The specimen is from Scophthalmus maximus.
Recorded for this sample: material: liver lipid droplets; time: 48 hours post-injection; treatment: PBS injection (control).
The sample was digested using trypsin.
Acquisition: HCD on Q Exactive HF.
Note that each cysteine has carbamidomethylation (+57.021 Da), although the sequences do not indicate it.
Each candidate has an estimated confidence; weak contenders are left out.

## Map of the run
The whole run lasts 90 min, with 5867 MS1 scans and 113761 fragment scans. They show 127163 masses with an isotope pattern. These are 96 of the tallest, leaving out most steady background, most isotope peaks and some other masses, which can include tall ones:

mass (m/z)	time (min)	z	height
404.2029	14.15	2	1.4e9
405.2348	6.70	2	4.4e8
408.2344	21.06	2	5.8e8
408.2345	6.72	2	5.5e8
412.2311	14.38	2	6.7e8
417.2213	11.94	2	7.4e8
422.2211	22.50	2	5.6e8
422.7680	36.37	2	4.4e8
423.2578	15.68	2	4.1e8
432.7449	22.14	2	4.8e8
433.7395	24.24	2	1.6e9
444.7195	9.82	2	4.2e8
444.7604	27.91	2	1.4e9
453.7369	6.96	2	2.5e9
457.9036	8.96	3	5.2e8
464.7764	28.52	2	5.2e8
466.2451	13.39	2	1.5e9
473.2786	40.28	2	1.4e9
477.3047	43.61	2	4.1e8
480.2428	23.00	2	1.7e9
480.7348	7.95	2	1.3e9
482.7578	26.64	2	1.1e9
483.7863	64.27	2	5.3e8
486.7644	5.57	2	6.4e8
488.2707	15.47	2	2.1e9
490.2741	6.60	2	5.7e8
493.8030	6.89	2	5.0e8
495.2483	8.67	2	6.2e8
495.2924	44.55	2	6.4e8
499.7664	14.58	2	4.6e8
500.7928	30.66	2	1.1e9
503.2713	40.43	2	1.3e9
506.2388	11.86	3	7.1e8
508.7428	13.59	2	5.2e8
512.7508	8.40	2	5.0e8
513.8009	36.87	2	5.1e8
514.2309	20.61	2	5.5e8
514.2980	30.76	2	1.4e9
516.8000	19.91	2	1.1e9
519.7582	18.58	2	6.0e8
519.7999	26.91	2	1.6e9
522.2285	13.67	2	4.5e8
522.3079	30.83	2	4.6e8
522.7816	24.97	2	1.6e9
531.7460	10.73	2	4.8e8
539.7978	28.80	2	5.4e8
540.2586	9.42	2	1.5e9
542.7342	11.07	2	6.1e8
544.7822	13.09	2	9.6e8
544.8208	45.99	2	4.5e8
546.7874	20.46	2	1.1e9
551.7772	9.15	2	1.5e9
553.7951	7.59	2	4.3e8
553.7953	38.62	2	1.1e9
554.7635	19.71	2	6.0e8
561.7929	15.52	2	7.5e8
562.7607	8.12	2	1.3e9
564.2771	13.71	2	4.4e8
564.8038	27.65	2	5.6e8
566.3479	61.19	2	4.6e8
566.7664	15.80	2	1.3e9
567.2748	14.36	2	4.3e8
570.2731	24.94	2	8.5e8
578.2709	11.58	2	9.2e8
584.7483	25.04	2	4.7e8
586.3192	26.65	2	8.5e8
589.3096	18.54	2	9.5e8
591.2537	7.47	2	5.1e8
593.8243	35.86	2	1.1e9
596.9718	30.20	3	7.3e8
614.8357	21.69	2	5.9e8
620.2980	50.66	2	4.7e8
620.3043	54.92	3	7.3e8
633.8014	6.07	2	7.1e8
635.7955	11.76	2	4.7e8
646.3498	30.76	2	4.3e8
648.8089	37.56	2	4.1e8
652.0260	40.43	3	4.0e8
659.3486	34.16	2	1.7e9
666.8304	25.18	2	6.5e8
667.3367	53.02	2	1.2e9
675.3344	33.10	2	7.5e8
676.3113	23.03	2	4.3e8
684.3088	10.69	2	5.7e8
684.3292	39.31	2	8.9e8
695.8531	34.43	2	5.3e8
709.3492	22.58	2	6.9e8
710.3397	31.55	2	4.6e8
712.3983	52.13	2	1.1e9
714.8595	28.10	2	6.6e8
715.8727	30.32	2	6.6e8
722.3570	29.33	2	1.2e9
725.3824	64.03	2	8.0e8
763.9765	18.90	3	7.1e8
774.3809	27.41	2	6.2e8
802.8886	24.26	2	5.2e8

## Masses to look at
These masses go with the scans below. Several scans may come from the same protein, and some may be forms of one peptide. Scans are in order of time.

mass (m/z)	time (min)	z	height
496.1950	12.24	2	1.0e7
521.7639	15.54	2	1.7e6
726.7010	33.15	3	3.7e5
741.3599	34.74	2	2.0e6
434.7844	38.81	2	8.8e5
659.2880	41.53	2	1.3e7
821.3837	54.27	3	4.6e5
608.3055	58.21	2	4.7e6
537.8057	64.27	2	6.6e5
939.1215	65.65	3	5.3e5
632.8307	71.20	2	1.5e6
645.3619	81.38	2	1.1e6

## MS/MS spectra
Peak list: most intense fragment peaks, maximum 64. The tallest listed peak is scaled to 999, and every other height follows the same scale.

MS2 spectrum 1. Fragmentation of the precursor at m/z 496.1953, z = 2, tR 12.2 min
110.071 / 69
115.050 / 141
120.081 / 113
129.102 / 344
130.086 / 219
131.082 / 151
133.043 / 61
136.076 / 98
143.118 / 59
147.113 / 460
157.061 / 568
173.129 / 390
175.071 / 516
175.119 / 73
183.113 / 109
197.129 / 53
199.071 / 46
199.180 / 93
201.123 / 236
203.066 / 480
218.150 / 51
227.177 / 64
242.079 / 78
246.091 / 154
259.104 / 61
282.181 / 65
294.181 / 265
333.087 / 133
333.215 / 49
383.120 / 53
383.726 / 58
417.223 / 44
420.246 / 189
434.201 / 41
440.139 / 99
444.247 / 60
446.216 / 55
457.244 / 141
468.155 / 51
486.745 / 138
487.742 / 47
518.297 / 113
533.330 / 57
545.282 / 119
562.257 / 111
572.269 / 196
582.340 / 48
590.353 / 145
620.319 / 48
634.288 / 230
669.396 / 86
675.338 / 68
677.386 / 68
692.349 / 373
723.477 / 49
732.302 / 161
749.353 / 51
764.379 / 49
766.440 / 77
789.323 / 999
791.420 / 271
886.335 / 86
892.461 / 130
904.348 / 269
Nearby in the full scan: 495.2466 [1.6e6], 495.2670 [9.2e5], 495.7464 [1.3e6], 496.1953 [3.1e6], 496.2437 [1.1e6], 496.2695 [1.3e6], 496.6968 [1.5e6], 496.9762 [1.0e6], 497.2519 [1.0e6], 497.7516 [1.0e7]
Putative peptide: SDGCDYFK
Confidence: firm
Protein: Transmembrane protein 254 (tmem254, A0A2U9CFD0)
Explained peaks: 789.32 is y6; 175.07 is a2; 203.07 is b2; 147.11 is y1; 129.10 is y1-H2O; 904.35 is y7; 294.18 is y2; 130.09 is y1-NH3; 572.27 is y4; 732.30 is y5; 457.24 is y3; 333.09 is DGC internal; 120.08 is imm. F; 136.08 is imm. Y; 886.34 is y7-H2O; 242.08 is b3-H2O; 133.04 is imm. C(cam)

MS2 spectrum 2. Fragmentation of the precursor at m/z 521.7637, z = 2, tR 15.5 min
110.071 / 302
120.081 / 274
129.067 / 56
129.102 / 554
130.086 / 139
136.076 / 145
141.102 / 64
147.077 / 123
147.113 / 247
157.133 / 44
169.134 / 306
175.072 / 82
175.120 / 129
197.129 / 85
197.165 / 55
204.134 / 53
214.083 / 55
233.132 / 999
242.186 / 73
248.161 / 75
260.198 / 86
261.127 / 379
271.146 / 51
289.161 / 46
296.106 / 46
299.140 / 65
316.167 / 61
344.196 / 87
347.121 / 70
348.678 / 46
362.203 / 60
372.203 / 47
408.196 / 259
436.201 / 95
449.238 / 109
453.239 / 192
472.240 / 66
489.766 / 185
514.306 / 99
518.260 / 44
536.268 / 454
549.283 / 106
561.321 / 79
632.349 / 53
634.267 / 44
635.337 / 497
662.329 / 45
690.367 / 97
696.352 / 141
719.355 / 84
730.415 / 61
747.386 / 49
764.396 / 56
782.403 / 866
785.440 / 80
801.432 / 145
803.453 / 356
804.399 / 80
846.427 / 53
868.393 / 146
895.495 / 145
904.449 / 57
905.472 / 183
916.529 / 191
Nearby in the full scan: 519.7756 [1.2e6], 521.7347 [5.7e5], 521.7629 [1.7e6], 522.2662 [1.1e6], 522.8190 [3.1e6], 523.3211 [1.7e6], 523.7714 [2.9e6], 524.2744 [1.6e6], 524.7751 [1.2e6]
Putative peptide: M(ox)LFVSSNTK
Confidence: firm
Protein: GRAM domain-containing protein (F2P81_014690, A0A6A4SKL9)
Explained peaks: 233.13 is a2; 782.40 is y7; 129.10 is y1-H2O; 635.34 is y6; 536.27 is y5; 261.13 is b2; 120.08 is imm. F; 408.20 is b3; 147.11 is y1; 489.77 is precursor-CH4SO++; 895.50 is y8; 130.09 is y1-NH3; 147.08 is SS-CO internal; 449.24 is y4; 344.20 is y3-H2O; 197.13 is b2-CH4SO; 175.07 is SS internal; 248.16 is y2; 362.20 is y3; 764.40 is y7-H2O; 518.26 is y5-H2O

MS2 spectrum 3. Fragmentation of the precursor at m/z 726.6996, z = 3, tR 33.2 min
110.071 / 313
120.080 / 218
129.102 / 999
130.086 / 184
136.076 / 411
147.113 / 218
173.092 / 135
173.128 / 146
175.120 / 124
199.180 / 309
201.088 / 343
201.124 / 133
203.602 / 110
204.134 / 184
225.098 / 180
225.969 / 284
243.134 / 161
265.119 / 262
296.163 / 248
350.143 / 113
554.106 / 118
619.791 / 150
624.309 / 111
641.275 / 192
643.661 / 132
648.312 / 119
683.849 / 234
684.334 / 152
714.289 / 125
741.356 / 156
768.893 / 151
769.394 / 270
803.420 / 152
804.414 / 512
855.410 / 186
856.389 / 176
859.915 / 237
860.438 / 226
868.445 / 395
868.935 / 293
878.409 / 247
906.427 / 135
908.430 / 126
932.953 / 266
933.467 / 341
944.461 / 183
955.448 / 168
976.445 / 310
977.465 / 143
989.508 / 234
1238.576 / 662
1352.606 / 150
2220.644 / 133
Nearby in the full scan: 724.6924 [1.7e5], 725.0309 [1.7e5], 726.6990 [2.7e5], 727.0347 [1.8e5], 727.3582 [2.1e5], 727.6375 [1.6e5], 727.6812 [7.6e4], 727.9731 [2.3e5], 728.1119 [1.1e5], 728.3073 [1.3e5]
Putative peptide: EALEQAGLKPADVDCVAYTK
Confidence: firm
Protein: N(6)-L-threonylcarbamoyladenine synthase (LOC118317357, A0A8D3DUZ0)
Explained peaks: 129.10 is y1-H2O; 1238.58 is y11; 804.41 is y15++; 136.08 is imm. Y; 868.45 is y16++; 201.09 is b2; 769.39 is y14++ 13C; 932.95 is y17++; 265.12 is YT internal; 296.16 is b3-H2O; 859.92 is y16-NH3++; 683.85 is y12++; 989.51 is y18++; 147.11 is y1; 130.09 is y1-NH3; 856.39 is y7; 955.45 is y8; 243.13 is LE internal; 741.36 is y6; 768.89 is y14++; 619.79 is y11++; 173.09 is a2; 624.31 is b6-H2O

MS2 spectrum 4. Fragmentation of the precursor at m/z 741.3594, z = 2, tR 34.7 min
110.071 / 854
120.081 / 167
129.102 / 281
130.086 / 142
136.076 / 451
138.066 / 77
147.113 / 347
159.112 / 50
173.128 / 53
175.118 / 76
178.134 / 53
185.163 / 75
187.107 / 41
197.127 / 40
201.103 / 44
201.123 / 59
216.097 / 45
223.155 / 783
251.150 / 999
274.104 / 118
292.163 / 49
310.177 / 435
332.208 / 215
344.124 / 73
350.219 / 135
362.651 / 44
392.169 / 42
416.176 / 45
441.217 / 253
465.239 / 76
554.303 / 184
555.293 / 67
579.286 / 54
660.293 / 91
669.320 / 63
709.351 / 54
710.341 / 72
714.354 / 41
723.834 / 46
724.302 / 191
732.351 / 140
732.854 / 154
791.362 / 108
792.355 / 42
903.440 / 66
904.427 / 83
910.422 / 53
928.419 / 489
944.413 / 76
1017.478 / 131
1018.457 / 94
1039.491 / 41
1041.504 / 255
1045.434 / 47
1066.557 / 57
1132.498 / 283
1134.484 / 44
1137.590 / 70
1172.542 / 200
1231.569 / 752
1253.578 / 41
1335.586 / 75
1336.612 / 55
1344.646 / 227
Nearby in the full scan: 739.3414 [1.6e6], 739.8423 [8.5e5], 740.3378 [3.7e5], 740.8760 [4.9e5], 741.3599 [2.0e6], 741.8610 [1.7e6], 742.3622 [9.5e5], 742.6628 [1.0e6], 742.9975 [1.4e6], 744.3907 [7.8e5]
Putative peptide: HLVDNYADIMYK
Confidence: firm
Protein: Transmembrane protein 254 (tmem254, A0A2U9CFD0)
Explained peaks: 251.15 is b2; 110.07 is imm. H; 223.16 is a2; 1231.57 is y10; 928.42 is b8; 136.08 is imm. Y; 310.18 is y2; 147.11 is y1; 1132.50 is y9; 129.10 is y1-H2O; 1041.50 is b9; 441.22 is y3; 1344.65 is y11; 332.21 is b3-H2O; 1172.54 is b10; 554.30 is y4; 732.85 is precursor-NH3++; 130.09 is y1-NH3; 732.35 is precursor-H2O++; 350.22 is b3; 1017.48 is y8; 465.24 is b4; 1335.59 is b11; 903.44 is y7; 669.32 is y5; 579.29 is b5

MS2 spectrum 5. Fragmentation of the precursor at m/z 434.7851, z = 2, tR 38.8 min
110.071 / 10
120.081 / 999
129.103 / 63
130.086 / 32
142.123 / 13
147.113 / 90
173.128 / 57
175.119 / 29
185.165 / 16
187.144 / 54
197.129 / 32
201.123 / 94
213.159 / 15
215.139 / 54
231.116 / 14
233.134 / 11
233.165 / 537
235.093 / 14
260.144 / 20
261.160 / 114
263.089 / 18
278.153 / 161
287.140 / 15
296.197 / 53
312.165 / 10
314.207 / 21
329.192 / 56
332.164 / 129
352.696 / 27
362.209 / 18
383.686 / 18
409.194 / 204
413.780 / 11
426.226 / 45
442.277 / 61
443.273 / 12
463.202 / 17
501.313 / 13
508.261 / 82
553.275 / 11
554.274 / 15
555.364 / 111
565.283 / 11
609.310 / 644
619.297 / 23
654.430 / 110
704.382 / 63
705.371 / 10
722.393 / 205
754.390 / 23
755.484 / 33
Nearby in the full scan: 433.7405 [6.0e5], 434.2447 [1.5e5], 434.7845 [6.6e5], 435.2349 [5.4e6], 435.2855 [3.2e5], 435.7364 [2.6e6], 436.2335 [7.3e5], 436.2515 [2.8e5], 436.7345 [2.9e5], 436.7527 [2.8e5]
Putative peptide: LTVLLPGR
Confidence: good
Protein: Activating signal cointegrator 1 (F2P81_004250, A0A6A4TA85)
Explained peaks: 555.36 is y5; 654.43 is y6; 442.28 is y4; 329.19 is y3; 187.14 is a2; 215.14 is b2; 296.20 is b3-H2O; 755.48 is y7; 197.13 is b2-H2O; 175.12 is y1; 314.21 is b3; 312.17 is y3-NH3

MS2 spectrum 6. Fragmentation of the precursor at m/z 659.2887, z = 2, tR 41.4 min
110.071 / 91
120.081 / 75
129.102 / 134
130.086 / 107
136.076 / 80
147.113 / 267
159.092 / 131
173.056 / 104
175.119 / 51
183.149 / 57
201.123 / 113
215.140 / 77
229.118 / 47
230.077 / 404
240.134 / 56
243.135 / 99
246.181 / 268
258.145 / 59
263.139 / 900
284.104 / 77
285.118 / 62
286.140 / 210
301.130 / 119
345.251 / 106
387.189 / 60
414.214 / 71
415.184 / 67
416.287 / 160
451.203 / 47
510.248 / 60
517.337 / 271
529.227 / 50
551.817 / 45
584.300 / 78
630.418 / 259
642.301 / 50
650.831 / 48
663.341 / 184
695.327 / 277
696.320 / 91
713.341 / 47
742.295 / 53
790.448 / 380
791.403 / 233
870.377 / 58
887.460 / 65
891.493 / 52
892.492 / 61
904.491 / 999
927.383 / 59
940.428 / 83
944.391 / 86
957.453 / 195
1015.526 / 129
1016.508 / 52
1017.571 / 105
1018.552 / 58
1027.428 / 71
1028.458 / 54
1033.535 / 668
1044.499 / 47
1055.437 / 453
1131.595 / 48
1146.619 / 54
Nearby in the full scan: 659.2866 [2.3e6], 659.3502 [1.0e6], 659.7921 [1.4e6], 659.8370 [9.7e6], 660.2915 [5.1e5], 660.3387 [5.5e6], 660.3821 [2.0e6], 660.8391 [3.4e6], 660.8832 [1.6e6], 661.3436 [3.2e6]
Putative peptide: not identified
Several fragments fit a peptide of similar m/z: GDIENCLTAVVK (2+), giving 147.11 is y1; 173.06 is b2; 246.18 is y2; 286.14 is b3; 345.25 is y3; 415.18 is b4; 416.29 is y4; 517.34 is y5; 529.23 is b5; 630.42 is y6; 790.45 is y7; 904.49 is y8; 1033.54 is y9; 1146.62 is y10

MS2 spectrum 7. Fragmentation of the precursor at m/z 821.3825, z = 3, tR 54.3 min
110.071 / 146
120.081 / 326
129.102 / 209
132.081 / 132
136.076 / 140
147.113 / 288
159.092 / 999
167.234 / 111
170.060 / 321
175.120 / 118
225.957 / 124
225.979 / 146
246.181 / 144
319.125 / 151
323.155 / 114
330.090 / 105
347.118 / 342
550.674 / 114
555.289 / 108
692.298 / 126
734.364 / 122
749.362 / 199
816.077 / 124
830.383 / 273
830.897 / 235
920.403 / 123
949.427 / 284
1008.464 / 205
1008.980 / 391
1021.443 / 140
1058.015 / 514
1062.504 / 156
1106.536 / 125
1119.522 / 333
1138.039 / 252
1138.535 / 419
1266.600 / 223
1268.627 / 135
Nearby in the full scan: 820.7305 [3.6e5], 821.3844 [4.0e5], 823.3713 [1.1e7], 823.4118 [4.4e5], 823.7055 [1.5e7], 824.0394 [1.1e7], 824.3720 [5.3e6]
Putative peptide: WCVDQLHQQFGLEACDDIVK picked at isotope +1
Confidence: firm
Protein: Activating signal cointegrator 1 (F2P81_004250, A0A6A4TA85)
Explained peaks: 159.09 is imm. W; 1058.02 is y18++; 1138.54 is y19++ 13C; 347.12 is b2; 1119.52 is y10; 120.08 is imm. F; 147.11 is y1; 949.43 is y8; 830.38 is y14++; 1138.04 is y19++; 1266.60 is y11; 129.10 is y1-H2O; 1008.46 is y17++; 749.36 is y6; 1062.50 is y9; 319.13 is a2; 110.07 is imm. H; 246.18 is y2

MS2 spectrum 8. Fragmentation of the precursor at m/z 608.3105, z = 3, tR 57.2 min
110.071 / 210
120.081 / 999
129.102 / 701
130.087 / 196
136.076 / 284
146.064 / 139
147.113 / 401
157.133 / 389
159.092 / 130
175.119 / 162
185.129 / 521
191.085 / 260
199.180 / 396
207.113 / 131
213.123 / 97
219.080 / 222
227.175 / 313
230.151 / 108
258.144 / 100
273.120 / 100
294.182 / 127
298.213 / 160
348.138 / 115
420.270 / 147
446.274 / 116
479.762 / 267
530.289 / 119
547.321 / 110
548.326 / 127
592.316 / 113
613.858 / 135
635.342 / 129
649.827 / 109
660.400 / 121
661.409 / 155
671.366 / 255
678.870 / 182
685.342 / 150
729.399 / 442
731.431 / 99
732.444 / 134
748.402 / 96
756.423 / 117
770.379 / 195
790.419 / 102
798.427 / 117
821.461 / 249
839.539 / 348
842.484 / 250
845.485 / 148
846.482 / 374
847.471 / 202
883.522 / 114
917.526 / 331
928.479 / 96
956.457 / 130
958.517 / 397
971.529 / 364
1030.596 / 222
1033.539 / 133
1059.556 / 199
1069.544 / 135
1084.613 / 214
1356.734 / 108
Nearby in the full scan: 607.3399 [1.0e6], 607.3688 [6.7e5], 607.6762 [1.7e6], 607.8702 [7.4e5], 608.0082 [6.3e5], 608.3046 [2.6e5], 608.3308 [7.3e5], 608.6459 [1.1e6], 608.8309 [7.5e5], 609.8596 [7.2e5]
Putative peptide: MSFTSGGAIELGQHLFK
Confidence: firm
Protein: GRAM domain-containing protein (F2P81_014690, A0A6A4SKL9)
Explained peaks: 120.08 is imm. F; 129.10 is y1-H2O; 729.40 is y6; 147.11 is y1; 971.53 is y8; 191.09 is a2; 842.48 is y7; 219.08 is b2; 1084.61 is y9; 110.07 is imm. H; 130.09 is y1-NH3; 678.87 is y13++; 635.34 is y12++; 294.18 is y2; 348.14 is b3-H2O; 1356.73 is y13; 273.12 is SGGA internal
Looks chimeric with: ALLANALTSALR (2+), giving 175.12 is y1; 185.13 is b2; 298.21 is b3; 446.27 is y4; 547.32 is y5; 660.40 is y6; 845.49 is y8

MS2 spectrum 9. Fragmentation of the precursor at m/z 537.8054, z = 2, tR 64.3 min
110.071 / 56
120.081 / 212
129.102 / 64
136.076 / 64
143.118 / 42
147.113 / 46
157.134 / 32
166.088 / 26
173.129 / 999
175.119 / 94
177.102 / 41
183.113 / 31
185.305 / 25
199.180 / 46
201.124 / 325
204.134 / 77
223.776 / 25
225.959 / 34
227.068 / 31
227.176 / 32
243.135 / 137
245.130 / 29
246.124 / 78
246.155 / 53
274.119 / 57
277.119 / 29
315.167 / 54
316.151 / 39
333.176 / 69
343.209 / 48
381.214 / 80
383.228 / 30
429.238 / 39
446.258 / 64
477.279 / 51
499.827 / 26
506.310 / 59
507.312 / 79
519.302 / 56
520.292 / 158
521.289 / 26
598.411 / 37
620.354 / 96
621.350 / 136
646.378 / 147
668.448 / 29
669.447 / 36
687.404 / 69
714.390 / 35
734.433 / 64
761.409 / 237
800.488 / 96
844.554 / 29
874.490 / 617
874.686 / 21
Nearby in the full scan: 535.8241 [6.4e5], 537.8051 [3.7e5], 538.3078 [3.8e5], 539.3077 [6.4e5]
Putative peptide: SILDSLLEGK
Confidence: firm
Protein: Microtubule-associated protein 1S (map1sa, A0A8D3AUY2)
Explained peaks: 173.13 is a2; 874.49 is y8; 201.12 is b2; 761.41 is y7; 646.38 is y6; 243.14 is LE internal; 204.13 is y2; 333.18 is y3; 446.26 is y4; 129.10 is y1-H2O; 315.17 is y3-H2O; 147.11 is y1; 199.18 is IL-CO internal; 316.15 is y3-NH3; 429.24 is b4; 227.18 is IL internal; 183.11 is b2-H2O

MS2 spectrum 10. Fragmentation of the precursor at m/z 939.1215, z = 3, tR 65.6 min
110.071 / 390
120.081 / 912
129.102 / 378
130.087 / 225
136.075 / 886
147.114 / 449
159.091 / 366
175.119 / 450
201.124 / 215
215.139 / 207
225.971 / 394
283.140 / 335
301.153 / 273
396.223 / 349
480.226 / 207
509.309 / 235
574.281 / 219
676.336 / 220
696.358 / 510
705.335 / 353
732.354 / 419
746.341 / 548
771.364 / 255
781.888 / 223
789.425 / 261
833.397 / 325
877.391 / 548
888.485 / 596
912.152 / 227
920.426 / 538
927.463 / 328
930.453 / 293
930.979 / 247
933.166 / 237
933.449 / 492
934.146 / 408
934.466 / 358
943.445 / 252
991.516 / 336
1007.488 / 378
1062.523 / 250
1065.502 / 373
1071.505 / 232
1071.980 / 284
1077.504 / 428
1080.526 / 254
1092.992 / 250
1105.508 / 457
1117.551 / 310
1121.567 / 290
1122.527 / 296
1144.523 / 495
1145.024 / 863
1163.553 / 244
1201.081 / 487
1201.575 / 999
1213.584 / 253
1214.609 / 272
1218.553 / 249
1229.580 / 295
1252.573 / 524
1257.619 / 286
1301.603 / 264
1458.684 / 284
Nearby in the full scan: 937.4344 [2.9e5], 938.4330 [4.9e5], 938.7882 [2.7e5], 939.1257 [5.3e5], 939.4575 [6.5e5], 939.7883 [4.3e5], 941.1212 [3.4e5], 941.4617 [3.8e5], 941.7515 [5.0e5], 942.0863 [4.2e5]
Putative peptide: unknown

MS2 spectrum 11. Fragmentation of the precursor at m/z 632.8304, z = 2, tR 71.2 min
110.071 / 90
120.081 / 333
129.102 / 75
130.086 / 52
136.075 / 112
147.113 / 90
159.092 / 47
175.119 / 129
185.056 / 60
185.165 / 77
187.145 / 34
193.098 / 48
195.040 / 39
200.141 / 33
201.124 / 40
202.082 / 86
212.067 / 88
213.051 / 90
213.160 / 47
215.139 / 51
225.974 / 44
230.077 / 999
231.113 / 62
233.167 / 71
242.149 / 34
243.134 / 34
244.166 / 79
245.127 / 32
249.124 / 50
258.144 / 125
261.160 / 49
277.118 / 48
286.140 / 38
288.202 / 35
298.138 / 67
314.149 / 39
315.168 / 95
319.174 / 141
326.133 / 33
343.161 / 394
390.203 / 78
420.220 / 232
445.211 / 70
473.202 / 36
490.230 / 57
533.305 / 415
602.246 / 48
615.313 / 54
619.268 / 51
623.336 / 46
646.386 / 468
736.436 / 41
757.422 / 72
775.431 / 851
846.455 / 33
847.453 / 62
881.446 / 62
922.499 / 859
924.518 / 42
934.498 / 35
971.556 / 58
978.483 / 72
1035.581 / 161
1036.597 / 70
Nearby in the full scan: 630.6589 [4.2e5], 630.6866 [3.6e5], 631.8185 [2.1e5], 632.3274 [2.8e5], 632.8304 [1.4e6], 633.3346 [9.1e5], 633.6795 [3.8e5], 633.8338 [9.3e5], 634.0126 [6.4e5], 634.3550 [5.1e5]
Putative peptide: DNLFEIITGSR
Confidence: firm
Protein: Putative pleckstrin-likey domain-containing family A member 2 (SMAX5B_010952, A0A2U9BS12)
Explained peaks: 230.08 is b2; 922.50 is y8; 775.43 is y7; 646.39 is y6; 533.31 is y5; 343.16 is b3; 120.08 is imm. F; 420.22 is y4; 1035.58 is y9; 319.17 is y3; 175.12 is y1; 315.17 is a3; 213.05 is b2-NH3; 212.07 is b2-H2O; 202.08 is a2; 390.20 is LFE internal; 757.42 is y7-H2O; 233.17 is LF-CO internal; 490.23 is b4; 215.14 is IT internal; 619.27 is b5; 249.12 is FE-CO internal; 261.16 is LF internal; 277.12 is FE internal; 602.25 is b5-NH3; 473.20 is b4-NH3; 187.15 is IT-CO internal; 243.13 is EI internal; 326.13 is b3-NH3; 245.13 is y2-NH3

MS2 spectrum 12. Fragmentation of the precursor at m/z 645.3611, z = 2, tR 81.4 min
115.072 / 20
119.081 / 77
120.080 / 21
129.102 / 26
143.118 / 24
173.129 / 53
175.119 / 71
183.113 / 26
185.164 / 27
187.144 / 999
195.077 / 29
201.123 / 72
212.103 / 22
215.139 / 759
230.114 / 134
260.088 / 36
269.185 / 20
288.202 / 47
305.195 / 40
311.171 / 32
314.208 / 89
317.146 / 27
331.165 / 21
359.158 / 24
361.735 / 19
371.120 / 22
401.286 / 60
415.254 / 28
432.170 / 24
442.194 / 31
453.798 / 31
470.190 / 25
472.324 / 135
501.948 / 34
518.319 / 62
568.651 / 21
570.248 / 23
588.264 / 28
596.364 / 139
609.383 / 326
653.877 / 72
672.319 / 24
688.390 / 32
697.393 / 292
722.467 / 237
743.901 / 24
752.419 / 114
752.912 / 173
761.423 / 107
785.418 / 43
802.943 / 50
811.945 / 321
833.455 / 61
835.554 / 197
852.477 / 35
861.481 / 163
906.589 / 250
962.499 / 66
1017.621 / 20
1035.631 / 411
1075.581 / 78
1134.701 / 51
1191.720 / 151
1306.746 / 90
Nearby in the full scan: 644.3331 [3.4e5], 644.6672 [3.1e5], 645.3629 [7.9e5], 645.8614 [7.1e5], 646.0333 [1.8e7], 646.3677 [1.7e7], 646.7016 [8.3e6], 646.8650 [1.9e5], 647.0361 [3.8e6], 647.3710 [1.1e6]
Putative peptide: TLLETMEALLR
Confidence: firm
Protein: Inhibitor of nuclear factor kappa-B kinase subunit alpha (F2P81_022716, A0A6A4S0S1)
Explained peaks: 187.14 is a2; 215.14 is b2; 472.32 is y4; 1075.58 is y9; 175.12 is y1; 962.50 is y8; 833.46 is y7; 401.29 is y3; 288.20 is y2

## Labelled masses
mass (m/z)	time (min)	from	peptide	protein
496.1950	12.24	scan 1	SDGCDYFK	tmem254
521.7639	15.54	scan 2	M(ox)LFVSSNTK	GRAM domain-containing protein (A0A6A4SKL9)
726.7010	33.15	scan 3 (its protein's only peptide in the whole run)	EALEQAGLKPADVDCVAYTK	N(6)-L-threonylcarbamoyladenine synthase (A0A8D3DUZ0) (rests on one peptide)
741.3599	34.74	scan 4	HLVDNYADIMYK	tmem254
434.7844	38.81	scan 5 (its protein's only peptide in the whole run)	LTVLLPGR	Activating signal cointegrator 1 (A0A6A4TA85) (rests on one peptide)
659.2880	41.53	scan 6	no label	-
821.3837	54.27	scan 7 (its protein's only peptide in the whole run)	WCVDQLHQQFGLEACDDIVK picked at isotope +1	Activating signal cointegrator 1 (A0A6A4TA85) (rests on one peptide)
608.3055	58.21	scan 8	MSFTSGGAIELGQHLFK	GRAM domain-containing protein (A0A6A4SKL9)
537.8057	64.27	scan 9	SILDSLLEGK	map1sa
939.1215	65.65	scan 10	no label	-
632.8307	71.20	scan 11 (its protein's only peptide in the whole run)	DNLFEIITGSR	Putative pleckstrin-likey domain-containing family A member 2 (A0A2U9BS12) (rests on one peptide)
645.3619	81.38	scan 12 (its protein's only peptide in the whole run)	TLLETMEALLR	Inhibitor of nuclear factor kappa-B kinase subunit alpha (A0A6A4S0S1) (rests on one peptide)

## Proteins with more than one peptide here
- Scans 1 and 4: 2 peptides of Transmembrane protein 254 (tmem254, A0A2U9CFD0). These scans cover residues 4-11 and 52-63 of its 123 residues.
- Scans 2 and 8: 2 peptides of GRAM domain-containing protein (F2P81_014690, A0A6A4SKL9). These scans cover residues 57-65 and 113-129 of its 342 residues.
- Scans 5 and 7: 2 peptides of Activating signal cointegrator 1 (F2P81_004250, A0A6A4TA85). These scans cover residues 357-376 and 506-513 of its 961 residues.